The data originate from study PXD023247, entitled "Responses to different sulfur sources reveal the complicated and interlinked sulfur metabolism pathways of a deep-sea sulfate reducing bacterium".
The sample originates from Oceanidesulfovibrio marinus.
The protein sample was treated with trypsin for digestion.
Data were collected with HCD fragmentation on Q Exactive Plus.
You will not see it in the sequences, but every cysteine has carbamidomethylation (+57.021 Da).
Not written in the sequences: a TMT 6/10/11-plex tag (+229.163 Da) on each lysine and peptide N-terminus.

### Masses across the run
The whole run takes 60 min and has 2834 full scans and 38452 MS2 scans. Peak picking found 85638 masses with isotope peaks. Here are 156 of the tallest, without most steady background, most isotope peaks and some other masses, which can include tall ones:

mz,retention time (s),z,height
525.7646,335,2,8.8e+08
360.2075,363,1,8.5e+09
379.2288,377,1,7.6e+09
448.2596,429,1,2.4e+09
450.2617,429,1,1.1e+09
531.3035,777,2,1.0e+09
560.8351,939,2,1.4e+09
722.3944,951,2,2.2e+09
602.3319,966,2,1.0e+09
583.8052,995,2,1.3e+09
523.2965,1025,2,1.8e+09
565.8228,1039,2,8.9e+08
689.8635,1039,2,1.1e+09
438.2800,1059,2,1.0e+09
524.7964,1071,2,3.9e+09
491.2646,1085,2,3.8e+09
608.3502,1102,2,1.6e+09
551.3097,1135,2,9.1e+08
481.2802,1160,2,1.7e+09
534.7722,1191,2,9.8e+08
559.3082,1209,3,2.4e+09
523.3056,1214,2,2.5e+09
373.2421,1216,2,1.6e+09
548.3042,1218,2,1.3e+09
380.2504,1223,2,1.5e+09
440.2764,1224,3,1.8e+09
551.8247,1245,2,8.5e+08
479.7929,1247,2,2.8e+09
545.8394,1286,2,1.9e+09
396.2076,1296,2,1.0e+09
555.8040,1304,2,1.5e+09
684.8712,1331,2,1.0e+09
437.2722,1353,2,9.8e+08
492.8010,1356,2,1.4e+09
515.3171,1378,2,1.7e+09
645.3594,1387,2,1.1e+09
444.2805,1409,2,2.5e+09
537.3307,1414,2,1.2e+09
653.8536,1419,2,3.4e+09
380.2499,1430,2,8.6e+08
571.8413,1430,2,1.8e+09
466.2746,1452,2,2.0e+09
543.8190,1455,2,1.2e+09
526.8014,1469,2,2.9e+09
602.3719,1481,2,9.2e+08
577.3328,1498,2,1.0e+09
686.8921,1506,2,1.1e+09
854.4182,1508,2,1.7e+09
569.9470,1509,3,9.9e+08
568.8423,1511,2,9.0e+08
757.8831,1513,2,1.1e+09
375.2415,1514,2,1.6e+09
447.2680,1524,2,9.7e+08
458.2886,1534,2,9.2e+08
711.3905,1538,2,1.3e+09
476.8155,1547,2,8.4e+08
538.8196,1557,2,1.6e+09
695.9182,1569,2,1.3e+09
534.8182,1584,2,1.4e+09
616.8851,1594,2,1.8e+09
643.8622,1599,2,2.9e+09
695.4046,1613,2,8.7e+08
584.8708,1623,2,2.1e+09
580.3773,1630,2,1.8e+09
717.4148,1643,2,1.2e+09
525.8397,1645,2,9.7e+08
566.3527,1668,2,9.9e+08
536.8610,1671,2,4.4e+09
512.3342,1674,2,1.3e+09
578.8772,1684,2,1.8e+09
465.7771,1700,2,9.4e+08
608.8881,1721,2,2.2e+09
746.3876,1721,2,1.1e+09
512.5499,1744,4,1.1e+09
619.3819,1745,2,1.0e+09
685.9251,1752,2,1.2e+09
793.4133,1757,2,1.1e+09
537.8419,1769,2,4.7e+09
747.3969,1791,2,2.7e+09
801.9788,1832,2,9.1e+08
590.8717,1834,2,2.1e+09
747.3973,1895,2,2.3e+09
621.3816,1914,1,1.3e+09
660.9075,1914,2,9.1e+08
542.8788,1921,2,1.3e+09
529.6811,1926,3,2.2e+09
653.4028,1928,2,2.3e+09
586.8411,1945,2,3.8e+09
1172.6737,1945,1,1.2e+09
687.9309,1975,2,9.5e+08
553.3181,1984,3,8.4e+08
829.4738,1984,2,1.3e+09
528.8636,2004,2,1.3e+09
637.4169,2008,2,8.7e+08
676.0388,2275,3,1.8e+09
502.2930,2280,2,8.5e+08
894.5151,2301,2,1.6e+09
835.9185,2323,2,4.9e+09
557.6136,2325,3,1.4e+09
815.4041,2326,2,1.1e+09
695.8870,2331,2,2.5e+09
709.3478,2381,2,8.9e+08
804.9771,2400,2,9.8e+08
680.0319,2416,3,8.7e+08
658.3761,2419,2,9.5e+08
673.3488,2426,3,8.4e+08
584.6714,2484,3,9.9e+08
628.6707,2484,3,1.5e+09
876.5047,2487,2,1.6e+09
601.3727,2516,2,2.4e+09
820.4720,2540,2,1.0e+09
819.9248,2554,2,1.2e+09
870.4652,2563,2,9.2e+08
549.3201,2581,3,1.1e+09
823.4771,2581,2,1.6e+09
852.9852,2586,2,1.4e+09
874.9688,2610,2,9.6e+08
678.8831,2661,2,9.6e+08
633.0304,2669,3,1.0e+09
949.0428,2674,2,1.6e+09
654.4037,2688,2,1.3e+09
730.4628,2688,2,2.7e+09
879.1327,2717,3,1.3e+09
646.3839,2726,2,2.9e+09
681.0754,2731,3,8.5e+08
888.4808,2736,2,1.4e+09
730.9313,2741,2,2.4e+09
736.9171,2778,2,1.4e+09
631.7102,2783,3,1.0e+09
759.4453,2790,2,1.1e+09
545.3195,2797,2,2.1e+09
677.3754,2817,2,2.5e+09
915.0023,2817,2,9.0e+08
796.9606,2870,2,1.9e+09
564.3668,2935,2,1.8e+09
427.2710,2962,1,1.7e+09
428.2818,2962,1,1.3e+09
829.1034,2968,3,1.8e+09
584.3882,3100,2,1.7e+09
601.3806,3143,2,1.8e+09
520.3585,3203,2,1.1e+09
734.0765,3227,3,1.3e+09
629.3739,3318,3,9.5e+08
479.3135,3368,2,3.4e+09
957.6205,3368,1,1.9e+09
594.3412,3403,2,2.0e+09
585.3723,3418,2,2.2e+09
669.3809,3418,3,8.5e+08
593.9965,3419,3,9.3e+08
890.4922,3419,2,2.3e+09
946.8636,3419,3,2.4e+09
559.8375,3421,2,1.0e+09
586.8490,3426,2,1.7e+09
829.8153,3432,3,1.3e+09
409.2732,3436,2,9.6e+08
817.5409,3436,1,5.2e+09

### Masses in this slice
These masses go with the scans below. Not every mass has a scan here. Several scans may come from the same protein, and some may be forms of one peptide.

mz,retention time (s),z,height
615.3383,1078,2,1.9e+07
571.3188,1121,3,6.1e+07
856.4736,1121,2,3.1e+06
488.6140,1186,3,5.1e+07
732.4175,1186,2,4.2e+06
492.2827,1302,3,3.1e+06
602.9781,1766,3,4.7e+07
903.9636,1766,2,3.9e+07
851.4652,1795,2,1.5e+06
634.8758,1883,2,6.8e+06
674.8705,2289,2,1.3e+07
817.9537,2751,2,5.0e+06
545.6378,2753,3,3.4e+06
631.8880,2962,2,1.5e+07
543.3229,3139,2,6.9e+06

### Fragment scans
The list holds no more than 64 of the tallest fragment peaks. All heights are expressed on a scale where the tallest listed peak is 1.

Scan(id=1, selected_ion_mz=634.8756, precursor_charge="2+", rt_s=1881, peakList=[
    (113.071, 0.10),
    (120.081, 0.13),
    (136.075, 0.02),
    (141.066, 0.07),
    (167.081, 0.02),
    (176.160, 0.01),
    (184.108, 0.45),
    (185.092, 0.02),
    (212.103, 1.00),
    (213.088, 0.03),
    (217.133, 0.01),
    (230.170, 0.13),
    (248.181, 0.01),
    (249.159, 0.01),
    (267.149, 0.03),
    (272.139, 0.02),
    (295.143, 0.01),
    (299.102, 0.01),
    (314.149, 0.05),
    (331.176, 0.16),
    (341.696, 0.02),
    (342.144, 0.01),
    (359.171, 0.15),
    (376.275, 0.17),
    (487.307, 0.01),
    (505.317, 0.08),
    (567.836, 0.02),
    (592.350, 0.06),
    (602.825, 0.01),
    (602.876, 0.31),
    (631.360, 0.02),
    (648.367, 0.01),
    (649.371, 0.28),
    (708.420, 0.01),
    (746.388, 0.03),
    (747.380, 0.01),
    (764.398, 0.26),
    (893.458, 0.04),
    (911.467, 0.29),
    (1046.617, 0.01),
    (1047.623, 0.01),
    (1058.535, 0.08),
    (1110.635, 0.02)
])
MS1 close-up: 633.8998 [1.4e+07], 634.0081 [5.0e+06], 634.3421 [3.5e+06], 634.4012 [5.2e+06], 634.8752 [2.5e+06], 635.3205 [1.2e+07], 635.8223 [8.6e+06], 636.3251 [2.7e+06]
Peak annotations: y1 +K at 376.275, y4 +FAN at 708.420, b6 at 893.458, p-CH4SO^2 at 602.876, immonium F at 120.081, whole tag at 230.170
Hits: {"M[+15.9949]LAFANK": "probable"}
Protein: Tetratricopeptide repeat protein (E8L03_12935, A0ABX6NHP7)

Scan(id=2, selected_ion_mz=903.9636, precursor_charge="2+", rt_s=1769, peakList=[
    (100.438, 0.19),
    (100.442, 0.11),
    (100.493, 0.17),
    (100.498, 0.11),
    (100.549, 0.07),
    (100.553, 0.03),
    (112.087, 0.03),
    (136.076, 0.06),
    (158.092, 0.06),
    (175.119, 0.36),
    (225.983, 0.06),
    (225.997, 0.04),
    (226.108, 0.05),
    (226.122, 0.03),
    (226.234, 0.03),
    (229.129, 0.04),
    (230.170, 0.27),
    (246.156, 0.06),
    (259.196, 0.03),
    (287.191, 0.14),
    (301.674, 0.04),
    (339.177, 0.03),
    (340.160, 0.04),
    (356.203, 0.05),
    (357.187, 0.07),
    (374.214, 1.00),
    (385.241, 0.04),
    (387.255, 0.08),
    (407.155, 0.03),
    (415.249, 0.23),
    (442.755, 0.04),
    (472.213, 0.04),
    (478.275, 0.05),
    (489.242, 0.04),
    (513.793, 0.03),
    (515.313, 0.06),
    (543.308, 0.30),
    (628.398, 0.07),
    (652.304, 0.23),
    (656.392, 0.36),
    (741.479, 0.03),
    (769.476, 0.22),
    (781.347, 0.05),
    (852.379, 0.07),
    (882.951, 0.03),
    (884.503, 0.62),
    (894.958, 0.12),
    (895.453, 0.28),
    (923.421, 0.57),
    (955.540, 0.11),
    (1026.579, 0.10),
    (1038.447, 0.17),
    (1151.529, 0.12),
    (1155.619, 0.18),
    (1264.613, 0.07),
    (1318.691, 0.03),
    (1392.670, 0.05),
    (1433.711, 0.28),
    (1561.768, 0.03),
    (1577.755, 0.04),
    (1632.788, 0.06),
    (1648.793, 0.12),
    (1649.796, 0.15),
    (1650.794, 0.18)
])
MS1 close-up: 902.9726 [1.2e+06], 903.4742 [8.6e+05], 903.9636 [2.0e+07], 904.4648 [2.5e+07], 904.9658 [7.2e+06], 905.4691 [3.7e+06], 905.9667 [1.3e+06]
Peak annotations: y1 +R at 175.119, y2 +A at 246.156, y3 +Q at 374.214, y4 +D at 489.242, y5 +Y at 652.304, y6 +E at 781.347, y7 +A at 852.379, y8 +A at 923.421, y9 +D at 1038.447, y10 +I at 1151.529, y11 +L at 1264.613, y12 +Q at 1392.670, b1 +G at 287.191, b2 +Q at 415.249, b3 +Q at 543.308, b4 +L at 656.392, b5 +I at 769.476, b6 +D at 884.503, b7 +A at 955.540, b8 +A at 1026.579, b9 +E at 1155.619, b10 +Y at 1318.691, b11 +D at 1433.711, b12 +Q at 1561.768, y1-NH3 at 158.092, y2-NH3 at 229.129, y3-H2O at 356.203, y3-NH3 at 357.187, y4-NH3 at 472.213, a1 at 259.196, a2 at 387.255, a3 at 515.313, a4 at 628.398, a5 at 741.479, p-H2O^2 at 894.958, p-NH3^2 at 895.453, internal-YDQ at 407.155, immonium R-NH3 at 112.087, immonium Y at 136.076, whole tag at 230.170
Hits: {"GQQLIDAAEYDQAR": "secure"}
Protein: Tetratricopeptide repeat protein (E8L03_12935, A0ABX6NHP7)

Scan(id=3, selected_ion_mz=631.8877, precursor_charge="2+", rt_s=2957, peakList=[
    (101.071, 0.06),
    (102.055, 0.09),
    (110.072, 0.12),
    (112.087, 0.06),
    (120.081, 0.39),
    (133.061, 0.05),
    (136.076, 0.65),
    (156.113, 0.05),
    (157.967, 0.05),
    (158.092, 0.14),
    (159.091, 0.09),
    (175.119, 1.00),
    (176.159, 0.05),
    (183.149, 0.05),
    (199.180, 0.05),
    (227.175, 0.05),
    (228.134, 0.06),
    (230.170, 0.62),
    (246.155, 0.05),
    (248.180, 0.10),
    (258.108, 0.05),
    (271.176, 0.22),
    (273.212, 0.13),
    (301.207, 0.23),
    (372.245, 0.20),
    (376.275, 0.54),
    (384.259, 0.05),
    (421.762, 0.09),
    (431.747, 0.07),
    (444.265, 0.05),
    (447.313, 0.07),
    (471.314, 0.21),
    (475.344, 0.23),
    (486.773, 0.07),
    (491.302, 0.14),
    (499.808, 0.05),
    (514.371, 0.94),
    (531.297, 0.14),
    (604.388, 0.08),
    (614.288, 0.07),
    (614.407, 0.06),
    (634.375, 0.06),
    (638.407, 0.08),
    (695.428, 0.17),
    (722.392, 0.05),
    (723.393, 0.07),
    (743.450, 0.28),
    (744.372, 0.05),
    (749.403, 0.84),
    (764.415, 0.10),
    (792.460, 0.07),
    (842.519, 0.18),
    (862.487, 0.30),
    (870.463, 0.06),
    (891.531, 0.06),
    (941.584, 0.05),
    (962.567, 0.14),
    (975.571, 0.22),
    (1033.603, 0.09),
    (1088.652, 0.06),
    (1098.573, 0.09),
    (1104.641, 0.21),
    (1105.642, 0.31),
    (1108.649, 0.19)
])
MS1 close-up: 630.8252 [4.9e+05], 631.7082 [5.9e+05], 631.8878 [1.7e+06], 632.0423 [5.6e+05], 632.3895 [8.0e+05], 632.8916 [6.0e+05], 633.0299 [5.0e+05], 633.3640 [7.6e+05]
Peak annotations: y1 +R at 175.119, y4 +LLL at 514.371, y6 +YD at 792.460, y7 +V at 891.531, y8 +A at 962.567, b1 +A at 301.207, b2 +A at 372.245, b3 +V at 471.314, b4 +Y at 634.375, b5 +D at 749.403, b6 +L at 862.487, b7 +L at 975.571, b8 +L at 1088.652, y1-NH3 at 158.092, y2-NH3 at 271.176, y3-NH3 at 384.259, a1 at 273.212, internal-LL-CO at 199.180, internal-LL at 227.175, immonium R-NH3 at 112.087, immonium Y at 136.076, whole tag at 230.170
Hits: {"AAVYDLLLR": "secure"}
Protein: Glycosyltransferase (E8L03_13085, A0ABX6NGR1)

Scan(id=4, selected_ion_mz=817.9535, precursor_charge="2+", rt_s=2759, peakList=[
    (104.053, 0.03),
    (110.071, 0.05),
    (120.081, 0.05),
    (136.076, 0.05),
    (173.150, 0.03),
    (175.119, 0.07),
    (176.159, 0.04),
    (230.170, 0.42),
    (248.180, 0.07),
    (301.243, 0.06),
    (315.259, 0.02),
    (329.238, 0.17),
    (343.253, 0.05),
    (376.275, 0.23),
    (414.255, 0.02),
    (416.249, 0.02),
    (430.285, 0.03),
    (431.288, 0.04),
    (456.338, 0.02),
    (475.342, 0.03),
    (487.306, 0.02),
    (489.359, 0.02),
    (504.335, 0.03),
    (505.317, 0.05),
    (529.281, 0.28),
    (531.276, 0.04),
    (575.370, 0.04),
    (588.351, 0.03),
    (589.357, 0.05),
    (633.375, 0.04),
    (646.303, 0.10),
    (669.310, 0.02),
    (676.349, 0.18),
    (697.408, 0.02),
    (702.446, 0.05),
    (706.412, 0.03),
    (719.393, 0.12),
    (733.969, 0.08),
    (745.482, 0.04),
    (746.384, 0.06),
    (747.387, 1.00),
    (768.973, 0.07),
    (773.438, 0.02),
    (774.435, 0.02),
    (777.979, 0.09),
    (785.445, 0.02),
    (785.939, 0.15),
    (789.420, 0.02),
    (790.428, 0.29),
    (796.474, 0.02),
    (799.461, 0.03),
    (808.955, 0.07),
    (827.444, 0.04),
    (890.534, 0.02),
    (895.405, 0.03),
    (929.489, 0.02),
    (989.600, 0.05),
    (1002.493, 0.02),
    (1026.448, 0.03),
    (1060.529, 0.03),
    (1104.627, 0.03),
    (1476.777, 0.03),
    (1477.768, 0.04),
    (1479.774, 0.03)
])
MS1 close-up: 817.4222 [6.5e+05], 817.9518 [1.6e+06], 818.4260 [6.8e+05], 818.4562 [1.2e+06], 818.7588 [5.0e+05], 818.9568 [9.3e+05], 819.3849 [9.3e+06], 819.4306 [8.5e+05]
Peak annotations: y1 +K at 376.275, y2 +Q at 504.335, y3 +A at 575.370, y4 +M at 706.412, y6 +AL at 890.534, y7 +V at 989.600, y8 +D at 1104.627, b1 +W at 416.249, b2 +D at 531.276, b3 +D at 646.303, b6 +VAL at 929.489, b7 +M at 1060.529, y2-NH3 at 487.306, immonium M at 104.053, whole tag at 230.170
Hits: {"WDDVALMAQK": "secure"}
Protein: Tetratricopeptide repeat protein (E8L03_12935, A0ABX6NHP7)

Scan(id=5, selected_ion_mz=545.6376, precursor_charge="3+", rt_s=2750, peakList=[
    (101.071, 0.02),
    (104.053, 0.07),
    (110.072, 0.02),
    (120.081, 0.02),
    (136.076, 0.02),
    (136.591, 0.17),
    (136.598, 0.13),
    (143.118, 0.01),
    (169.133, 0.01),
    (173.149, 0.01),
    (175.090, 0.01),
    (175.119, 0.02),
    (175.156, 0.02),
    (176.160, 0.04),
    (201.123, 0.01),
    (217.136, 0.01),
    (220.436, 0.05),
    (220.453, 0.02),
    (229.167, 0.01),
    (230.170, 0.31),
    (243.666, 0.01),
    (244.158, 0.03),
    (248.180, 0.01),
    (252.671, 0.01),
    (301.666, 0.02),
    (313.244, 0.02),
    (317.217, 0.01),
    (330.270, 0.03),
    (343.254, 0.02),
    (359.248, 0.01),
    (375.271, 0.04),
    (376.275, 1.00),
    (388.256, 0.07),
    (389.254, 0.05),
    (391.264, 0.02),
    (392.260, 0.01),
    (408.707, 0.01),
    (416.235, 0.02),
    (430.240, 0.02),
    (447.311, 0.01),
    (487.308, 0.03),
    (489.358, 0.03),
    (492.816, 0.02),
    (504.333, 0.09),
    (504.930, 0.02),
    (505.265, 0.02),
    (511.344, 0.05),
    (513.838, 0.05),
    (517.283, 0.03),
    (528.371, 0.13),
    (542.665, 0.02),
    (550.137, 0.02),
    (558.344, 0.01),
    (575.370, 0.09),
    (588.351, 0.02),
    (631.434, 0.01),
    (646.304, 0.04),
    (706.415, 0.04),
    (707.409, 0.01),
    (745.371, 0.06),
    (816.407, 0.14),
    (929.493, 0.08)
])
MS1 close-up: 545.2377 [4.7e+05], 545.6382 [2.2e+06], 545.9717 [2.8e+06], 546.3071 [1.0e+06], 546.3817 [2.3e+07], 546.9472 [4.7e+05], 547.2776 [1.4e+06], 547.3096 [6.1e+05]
Same neutral mass as scan 4, in a different charge state and at about the same time. Recurring here: that scan's b3, b6, y1, y2, y3 and y4.
Peak annotations: y1 +K at 376.275, y2 +Q at 504.333, y2^2 at 252.671, y3 +A at 575.370, y4 +M at 706.415, b3 +WDD at 646.304, b4 +V at 745.371, b5 +A at 816.407, b6 +L at 929.493, y1-NH3 at 359.248, y2-NH3 at 487.308, y2-NH3^2 at 244.158, y3-NH3 at 558.344, a1 at 388.256, immonium Q at 101.071, immonium M at 104.053, whole tag at 230.170
Hits: {"WDDVALMAQK": "secure"}
Protein: Tetratricopeptide repeat protein (E8L03_12935, A0ABX6NHP7)

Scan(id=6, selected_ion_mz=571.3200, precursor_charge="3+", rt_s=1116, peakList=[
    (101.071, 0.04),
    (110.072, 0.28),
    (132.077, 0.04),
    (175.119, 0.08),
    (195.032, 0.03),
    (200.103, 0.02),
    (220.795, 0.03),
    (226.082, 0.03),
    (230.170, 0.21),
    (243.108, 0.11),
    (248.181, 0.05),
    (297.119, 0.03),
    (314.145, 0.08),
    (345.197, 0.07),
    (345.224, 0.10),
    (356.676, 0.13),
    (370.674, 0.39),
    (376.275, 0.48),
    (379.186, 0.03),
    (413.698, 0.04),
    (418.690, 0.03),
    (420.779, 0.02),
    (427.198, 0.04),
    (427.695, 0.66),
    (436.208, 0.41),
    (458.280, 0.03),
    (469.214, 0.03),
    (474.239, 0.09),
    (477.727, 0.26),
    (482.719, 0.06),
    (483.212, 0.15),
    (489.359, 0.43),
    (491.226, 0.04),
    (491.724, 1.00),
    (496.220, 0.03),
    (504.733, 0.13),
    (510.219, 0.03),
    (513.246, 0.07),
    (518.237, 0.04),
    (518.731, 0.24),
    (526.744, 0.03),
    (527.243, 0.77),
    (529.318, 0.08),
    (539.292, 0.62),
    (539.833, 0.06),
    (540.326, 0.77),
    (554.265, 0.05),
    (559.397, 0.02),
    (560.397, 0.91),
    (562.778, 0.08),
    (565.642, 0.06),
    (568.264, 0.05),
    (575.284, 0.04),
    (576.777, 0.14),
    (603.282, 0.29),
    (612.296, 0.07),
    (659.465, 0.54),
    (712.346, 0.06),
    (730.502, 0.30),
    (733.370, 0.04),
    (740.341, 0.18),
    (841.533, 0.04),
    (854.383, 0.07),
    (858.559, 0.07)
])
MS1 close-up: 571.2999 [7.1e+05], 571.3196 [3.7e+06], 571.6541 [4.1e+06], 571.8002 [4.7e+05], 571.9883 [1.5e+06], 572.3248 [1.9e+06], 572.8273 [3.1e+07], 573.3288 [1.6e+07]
Peak annotations: y1 +K at 376.275, y2 +L at 489.359, y3 +A at 560.397, y4 +V at 659.465, y5 +A at 730.502, y6 +Q at 858.559, b1 +D at 345.197, b2 +E at 474.239, b3 +E at 603.282, b4 +H at 740.341, b4^2 at 370.674, b5 +N at 854.383, b5^2 at 427.695, b6^2 +Q at 491.724, b7^2 +A at 527.243, b8^2 +V at 576.777, b9^2 +A at 612.296, y6-NH3 at 841.533, b5-H2O^2 at 418.690, b6-H2O^2 at 482.719, b6-NH3^2 at 483.212, b7-H2O^2 at 518.237, b7-NH3^2 at 518.731, b8-NH3^2 at 568.264, a3 at 575.284, a4 at 712.346, p-NH3^3 at 565.642, internal-QA at 200.103, internal-NQ at 243.108, internal-NQA at 314.145, immonium Q at 101.071, immonium H at 110.072, whole tag at 230.170
Hits: {"DEEHNQAVALK": "secure"}
Protein: DUF488 domain-containing protein (E8L03_08595, A0ABX6NEE9)

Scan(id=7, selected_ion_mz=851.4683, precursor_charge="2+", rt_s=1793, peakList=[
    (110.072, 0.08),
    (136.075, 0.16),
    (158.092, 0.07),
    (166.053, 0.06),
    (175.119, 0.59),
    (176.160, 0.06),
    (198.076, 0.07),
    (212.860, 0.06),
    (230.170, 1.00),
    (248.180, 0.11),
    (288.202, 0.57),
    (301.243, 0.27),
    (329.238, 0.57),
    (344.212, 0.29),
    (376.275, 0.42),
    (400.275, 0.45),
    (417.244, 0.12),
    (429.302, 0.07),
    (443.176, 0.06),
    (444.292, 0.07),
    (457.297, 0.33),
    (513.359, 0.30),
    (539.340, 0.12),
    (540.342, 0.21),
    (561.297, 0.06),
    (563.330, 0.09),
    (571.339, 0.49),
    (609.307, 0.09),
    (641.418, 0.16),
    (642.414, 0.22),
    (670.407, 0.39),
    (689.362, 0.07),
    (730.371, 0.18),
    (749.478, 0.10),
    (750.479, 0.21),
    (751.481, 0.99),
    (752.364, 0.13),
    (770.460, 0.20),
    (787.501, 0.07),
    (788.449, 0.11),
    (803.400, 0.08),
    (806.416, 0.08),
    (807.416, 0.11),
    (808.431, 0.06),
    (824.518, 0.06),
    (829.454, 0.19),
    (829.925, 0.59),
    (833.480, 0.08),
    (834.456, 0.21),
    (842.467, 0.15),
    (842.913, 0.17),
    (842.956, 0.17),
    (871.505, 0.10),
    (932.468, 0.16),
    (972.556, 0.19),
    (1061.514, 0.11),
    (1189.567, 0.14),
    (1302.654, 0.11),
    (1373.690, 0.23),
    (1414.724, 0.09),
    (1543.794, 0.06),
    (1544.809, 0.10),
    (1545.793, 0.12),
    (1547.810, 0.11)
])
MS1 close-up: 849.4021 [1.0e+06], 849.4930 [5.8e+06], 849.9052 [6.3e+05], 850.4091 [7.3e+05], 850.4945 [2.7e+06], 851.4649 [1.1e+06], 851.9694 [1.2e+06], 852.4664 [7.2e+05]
Peak annotations: y1 +R at 175.119, y2 +L at 288.202, y3 +E at 417.244, y6 +PSE at 730.371, y8 +TT at 932.468, y9 +E at 1061.514, y10 +Q at 1189.567, y11 +L at 1302.654, y12 +A at 1373.690, b1 +V at 329.238, b2 +A at 400.275, b3 +L at 513.359, b4 +Q at 641.418, b5 +E at 770.460, b6 +T at 871.505, b7 +T at 972.556, b11 at 1414.724, y1-NH3 at 158.092, a1 at 301.243, p-NH3^2 at 842.956, internal-PSEE at 443.176, whole tag at 230.170
Hits: {"VALQETTPSEELR": "secure"}
Protein: DUF1045 domain-containing protein (E8L03_02950, A0ABX6NCH8)

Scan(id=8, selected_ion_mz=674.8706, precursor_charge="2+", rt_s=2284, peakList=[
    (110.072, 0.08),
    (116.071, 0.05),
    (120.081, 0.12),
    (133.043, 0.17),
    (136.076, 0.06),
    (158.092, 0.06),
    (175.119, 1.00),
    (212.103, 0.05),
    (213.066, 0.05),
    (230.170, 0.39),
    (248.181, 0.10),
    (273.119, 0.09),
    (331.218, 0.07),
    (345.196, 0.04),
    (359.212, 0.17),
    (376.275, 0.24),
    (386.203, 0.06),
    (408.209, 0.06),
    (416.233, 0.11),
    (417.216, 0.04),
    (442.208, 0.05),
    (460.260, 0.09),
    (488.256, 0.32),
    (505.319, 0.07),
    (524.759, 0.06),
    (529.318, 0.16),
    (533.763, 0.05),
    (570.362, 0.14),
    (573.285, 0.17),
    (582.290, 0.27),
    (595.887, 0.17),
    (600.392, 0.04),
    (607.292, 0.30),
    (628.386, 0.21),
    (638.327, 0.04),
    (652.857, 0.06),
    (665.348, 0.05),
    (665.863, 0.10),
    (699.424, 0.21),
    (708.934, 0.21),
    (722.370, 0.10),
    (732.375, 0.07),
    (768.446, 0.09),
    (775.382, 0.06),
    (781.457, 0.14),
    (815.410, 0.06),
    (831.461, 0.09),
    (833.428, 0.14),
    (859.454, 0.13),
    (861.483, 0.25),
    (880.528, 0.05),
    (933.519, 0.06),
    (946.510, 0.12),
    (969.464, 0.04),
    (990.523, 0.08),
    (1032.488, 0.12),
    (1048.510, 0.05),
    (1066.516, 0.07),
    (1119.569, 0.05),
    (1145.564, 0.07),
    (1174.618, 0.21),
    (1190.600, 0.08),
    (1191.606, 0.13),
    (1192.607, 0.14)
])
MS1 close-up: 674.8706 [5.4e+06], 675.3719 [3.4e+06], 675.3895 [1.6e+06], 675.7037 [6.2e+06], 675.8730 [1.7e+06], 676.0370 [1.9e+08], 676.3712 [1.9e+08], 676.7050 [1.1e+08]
Peak annotations: y1 +R at 175.119, y7 at 861.483, y8 +E at 990.523, b1 +E at 359.212, b2 +E at 488.256, b4 +PF at 732.375, b5 +T at 833.428, b6 +I at 946.510, b8 +ID at 1174.618, y1-NH3 at 158.092, y2-NH3 at 273.119, y3-NH3 at 386.203, b5-H2O at 815.410, a1 at 331.218, a2 at 460.260, p-H2O^2 at 665.863, immonium F at 120.081, whole tag at 230.170
Hits: {"EEPFTIIDR": "uncertain", "EEPFTILDR": "uncertain"}
The sequence fits with Ile and with Leu.
Protein: DUF1045 domain-containing protein (E8L03_02950, A0ABX6NCH8)

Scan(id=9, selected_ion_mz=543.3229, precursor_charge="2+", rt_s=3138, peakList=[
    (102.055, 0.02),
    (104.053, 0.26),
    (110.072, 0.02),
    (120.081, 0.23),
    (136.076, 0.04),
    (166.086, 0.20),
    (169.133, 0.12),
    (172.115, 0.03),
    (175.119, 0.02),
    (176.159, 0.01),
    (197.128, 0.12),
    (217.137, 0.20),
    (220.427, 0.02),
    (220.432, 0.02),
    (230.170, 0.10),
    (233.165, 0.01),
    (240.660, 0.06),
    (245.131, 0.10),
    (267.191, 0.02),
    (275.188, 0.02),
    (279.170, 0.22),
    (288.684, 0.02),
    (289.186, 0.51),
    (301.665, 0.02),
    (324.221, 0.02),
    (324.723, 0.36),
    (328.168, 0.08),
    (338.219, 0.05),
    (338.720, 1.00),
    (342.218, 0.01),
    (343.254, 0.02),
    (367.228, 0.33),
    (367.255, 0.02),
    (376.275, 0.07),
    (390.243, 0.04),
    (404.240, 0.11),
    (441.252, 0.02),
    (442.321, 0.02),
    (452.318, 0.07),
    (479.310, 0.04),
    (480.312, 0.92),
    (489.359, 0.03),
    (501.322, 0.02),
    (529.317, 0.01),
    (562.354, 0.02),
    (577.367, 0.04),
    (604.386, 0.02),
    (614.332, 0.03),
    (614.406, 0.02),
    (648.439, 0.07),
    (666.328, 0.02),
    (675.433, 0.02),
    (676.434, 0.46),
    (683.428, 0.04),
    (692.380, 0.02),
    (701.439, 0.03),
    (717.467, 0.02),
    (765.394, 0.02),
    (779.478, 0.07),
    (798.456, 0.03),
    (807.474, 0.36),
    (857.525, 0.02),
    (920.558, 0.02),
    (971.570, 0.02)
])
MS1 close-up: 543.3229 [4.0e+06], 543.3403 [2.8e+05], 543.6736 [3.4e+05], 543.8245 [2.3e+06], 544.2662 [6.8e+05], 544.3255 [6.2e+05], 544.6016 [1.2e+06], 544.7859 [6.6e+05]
Peak annotations: y1 +F at 166.086, y2 +L at 279.170, b1 +H at 367.228, b2 +I at 480.312, b3 +P at 577.367, b4 +V at 676.434, b4^2 at 338.720, b5 +M at 807.474, b5^2 at 404.240, b6 +L at 920.558, a2 at 452.318, a4 at 648.439, a5 at 779.478, internal-PV-CO at 169.133, internal-PV at 197.128, internal-ML-CO at 217.137, internal-ML at 245.131, internal-PVM at 328.168, internal-IPVM at 441.252, immonium M at 104.053, immonium H at 110.072, immonium F at 120.081, whole tag at 230.170
Hits: {"HIPVMLF": "secure"}
Protein: Glycosyltransferase (E8L03_13085, A0ABX6NGR1)

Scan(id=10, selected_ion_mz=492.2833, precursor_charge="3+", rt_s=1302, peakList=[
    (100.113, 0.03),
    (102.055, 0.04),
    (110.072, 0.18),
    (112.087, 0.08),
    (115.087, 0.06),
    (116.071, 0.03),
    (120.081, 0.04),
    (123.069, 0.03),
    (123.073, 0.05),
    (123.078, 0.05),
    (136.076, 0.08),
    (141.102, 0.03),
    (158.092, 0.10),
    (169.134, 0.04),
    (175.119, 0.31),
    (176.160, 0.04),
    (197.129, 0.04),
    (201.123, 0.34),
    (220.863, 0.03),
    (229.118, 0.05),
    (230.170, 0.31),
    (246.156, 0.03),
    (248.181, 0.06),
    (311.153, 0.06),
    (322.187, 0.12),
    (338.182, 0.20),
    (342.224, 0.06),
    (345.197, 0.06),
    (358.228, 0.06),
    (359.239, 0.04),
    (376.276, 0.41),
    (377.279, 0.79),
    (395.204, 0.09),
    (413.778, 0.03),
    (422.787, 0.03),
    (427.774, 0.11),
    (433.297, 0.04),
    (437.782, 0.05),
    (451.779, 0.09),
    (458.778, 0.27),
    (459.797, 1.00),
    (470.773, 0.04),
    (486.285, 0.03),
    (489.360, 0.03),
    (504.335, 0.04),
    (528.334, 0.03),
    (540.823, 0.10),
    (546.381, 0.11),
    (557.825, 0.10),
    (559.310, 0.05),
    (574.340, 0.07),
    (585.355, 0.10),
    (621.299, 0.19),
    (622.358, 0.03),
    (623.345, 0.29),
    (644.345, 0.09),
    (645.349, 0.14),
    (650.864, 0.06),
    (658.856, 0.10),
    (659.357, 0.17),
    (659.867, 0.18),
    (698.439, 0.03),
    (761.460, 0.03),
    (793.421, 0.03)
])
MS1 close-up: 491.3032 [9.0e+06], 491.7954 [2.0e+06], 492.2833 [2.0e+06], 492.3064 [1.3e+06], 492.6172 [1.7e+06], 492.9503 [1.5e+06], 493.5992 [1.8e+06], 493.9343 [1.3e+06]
Peak annotations: y1 +R at 175.119, y3 +YG at 395.204, y5 +PE at 621.299, y5^2 at 311.153, y10^2 at 559.310, b1 +Q at 358.228, b3 +LG at 528.334, b4 +G at 585.355, b5 +L at 698.439, b6^2 +R at 427.774, b8^2 +PE at 540.823, b9^2 +Y at 622.358, b10^2 +G at 650.864, y1-NH3 at 158.092, immonium E at 102.055, immonium R-NH3 at 112.087, immonium Y at 136.076, whole tag at 230.170
Hits: {"QLGGLRPEYGR": "secure"}
Protein: Glycosyltransferase (E8L03_13085, A0ABX6NGR1)

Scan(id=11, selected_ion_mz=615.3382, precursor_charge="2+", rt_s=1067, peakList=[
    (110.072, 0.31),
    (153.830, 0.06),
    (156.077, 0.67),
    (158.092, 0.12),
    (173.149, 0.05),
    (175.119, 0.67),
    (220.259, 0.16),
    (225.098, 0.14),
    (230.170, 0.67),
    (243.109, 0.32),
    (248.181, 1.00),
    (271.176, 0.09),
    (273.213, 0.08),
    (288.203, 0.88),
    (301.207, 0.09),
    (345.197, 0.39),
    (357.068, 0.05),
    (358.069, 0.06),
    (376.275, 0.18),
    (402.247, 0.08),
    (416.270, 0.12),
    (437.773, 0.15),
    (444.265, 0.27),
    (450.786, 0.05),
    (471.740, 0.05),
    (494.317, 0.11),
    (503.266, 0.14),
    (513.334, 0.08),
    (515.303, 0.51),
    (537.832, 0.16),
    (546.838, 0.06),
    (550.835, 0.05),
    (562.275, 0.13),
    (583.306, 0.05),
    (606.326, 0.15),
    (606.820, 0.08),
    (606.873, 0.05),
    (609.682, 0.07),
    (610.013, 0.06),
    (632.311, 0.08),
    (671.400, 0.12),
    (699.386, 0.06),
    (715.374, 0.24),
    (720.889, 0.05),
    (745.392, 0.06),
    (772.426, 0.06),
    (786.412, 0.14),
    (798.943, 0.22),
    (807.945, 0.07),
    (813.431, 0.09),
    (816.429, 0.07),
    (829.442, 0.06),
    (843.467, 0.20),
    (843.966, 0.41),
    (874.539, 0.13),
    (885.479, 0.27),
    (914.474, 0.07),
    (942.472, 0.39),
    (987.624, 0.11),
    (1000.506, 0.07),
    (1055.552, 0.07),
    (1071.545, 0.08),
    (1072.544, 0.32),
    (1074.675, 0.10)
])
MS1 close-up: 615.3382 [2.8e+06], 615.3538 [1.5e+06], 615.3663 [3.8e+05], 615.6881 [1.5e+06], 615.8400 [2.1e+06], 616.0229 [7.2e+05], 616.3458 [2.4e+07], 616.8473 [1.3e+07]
Peak annotations: y1 +R at 175.119, y2 +L at 288.203, y6 at 715.374, y7 +A at 786.412, y8 +V at 885.479, b1 +D at 345.197, b2 +V at 444.265, b3 +A at 515.303, b5 +PS at 699.386, b6 +N at 813.431, b7 +E at 942.472, b8 +L at 1055.552, y1-NH3 at 158.092, y2-NH3 at 271.176, a2 at 416.270, a7 at 914.474, p-NH3^2 at 606.820, whole tag at 230.170
Hits: {"DVAPSNELR": "secure"}
Protein: DUF488 domain-containing protein (E8L03_08595, A0ABX6NEE9)

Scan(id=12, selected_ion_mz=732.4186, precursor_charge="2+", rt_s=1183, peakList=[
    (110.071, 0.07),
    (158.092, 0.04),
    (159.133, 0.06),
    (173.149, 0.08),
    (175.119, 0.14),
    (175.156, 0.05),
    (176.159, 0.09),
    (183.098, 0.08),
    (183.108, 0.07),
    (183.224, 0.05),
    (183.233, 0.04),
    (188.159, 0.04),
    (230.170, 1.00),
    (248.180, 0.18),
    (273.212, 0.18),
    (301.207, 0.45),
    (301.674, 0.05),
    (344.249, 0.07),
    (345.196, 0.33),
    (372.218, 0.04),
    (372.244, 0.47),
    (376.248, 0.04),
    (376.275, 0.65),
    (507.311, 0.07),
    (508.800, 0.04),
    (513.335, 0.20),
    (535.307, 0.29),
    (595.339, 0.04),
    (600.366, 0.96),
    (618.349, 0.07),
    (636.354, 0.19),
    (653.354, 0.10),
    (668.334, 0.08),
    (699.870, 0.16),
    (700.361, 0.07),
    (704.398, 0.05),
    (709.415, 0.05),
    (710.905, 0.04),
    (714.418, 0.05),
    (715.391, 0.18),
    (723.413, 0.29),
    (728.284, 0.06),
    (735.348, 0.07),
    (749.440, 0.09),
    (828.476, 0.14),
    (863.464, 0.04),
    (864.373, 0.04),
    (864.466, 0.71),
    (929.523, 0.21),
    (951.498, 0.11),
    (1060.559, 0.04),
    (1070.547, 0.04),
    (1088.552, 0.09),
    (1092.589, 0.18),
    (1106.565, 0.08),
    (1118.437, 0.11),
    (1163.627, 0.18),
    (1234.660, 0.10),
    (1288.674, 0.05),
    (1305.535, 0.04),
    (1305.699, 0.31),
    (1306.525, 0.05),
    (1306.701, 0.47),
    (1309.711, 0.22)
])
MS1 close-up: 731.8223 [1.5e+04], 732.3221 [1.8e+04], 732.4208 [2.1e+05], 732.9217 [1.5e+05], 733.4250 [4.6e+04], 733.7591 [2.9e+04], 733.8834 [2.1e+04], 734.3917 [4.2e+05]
Peak annotations: y1 +K at 376.275, y2 +H at 513.335, y3 +S at 600.366, y4 +D at 715.391, y5 +L at 828.476, y6 +T at 929.523, y7 +Y at 1092.589, y8 +A at 1163.627, b1 +A at 301.207, b2 +A at 372.244, b3 +Y at 535.307, b4 +T at 636.354, b5 +L at 749.440, b6 +D at 864.466, b7 +S at 951.498, b8 +H at 1088.552, b4-H2O at 618.349, b8-H2O at 1070.547, a1 at 273.212, a2 at 344.249, a3 at 507.311, a8 at 1060.559, p-H2O^2 at 723.413, immonium H at 110.071, whole tag at 230.170
Hits: {"AAYTLDSHK": "secure"}
Protein: Tetratricopeptide repeat protein (E8L03_12935, A0ABX6NHP7)

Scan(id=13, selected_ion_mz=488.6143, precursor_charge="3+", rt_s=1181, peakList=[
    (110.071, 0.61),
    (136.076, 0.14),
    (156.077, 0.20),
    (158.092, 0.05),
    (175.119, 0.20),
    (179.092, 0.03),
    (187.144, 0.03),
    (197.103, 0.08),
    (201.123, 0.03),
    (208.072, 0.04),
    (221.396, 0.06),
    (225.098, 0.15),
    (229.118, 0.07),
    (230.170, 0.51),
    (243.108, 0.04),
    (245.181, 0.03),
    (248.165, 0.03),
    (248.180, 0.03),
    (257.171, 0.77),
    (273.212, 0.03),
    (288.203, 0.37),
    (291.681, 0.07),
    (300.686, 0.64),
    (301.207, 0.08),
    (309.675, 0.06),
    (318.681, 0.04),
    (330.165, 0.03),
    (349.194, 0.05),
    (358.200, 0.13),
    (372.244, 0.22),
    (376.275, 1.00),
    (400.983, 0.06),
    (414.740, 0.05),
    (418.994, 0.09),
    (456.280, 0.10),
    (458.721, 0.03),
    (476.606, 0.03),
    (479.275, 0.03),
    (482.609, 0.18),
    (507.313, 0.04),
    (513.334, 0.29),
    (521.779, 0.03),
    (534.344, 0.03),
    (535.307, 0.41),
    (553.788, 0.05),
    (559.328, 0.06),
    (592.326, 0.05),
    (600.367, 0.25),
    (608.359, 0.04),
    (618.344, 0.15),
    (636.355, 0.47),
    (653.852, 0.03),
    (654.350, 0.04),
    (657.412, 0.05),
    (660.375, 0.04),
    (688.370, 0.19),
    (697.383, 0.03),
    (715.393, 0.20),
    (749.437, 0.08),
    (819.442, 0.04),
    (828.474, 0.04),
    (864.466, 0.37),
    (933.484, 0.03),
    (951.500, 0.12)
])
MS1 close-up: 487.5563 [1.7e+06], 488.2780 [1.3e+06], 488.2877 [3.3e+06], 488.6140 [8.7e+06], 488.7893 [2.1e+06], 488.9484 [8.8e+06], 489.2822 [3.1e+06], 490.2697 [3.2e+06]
Same neutral mass as scan 12, at another charge and at about the same time. Recurring here: that scan's b5, b6, b7, y1, y2, y3, y4 and y5.
Peak annotations: y1 +K at 376.275, y2 +H at 513.334, y2^2 at 257.171, y3 +S at 600.367, y3^2 at 300.686, y4 +D at 715.393, y4^2 at 358.200, y5 +L at 828.474, y5^2 at 414.740, b1 +A at 301.207, b2 +A at 372.244, b3 +Y at 535.307, b4 +T at 636.355, b5 +L at 749.437, b6 +D at 864.466, b7 +S at 951.500, y3-H2O^2 at 291.681, y4-H2O at 697.383, y4-H2O^2 at 349.194, b4-H2O at 618.344, b7-H2O at 933.484, a1 at 273.212, a3 at 507.313, a4 at 608.359, p-H2O^3 at 482.609, internal-SH-CO at 197.103, internal-LD-CO at 201.123, internal-SH at 225.098, internal-LD at 229.118, internal-TLD at 330.165, immonium H at 110.071, immonium Y at 136.076, whole tag at 230.170
Hits: {"AAYTLDSHK": "secure"}
Protein: Tetratricopeptide repeat protein (E8L03_12935, A0ABX6NHP7)

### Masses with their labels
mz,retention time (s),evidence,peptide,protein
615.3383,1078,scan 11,DVAPSNELR,DUF488 domain-containing protein (A0ABX6NEE9)
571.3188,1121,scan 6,DEEHNQAVALK,DUF488 domain-containing protein (A0ABX6NEE9)
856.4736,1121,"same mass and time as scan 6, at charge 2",DEEHNQAVALK,DUF488 domain-containing protein (A0ABX6NEE9)
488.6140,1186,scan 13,AAYTLDSHK,Tetratricopeptide repeat protein (A0ABX6NHP7)
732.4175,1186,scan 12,AAYTLDSHK,Tetratricopeptide repeat protein (A0ABX6NHP7)
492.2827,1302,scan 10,QLGGLRPEYGR,Glycosyltransferase (A0ABX6NGR1)
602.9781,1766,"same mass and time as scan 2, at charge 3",GQQLIDAAEYDQAR,Tetratricopeptide repeat protein (A0ABX6NHP7)
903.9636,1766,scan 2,GQQLIDAAEYDQAR,Tetratricopeptide repeat protein (A0ABX6NHP7)
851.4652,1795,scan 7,VALQETTPSEELR,DUF1045 domain-containing protein (A0ABX6NCH8)
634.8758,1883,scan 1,M[+15.9949]LAFANK,Tetratricopeptide repeat protein (A0ABX6NHP7)
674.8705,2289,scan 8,EEPFTIIDR (I or L uncertain),DUF1045 domain-containing protein (A0ABX6NCH8)
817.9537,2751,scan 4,WDDVALMAQK,Tetratricopeptide repeat protein (A0ABX6NHP7)
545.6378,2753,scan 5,WDDVALMAQK,Tetratricopeptide repeat protein (A0ABX6NHP7)
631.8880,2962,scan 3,AAVYDLLLR,Glycosyltransferase (A0ABX6NGR1)
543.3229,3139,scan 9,HIPVMLF,Glycosyltransferase (A0ABX6NGR1)

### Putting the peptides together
- Scans 1, 2, 4, 5, 12 and 13: 4 peptides of Tetratricopeptide repeat protein (E8L03_12935, A0ABX6NHP7). These scans cover residues 58-66, 123-136, 234-243 and 257-263 of its 267 residues.
- Scans 3, 9 and 10: 3 peptides of Glycosyltransferase (E8L03_13085, A0ABX6NGR1). These scans cover residues 179-198 and 210-216 of its 538 residues.
- Scans 6 and 11: 2 peptides of DUF488 domain-containing protein (E8L03_08595, A0ABX6NEE9). These scans cover residues 44-52 and 100-110 of its 118 residues.
- Scans 7 and 8: 2 peptides of DUF1045 domain-containing protein (E8L03_02950, A0ABX6NCH8). These scans cover residues 106-118 and 217-225 of its 231 residues.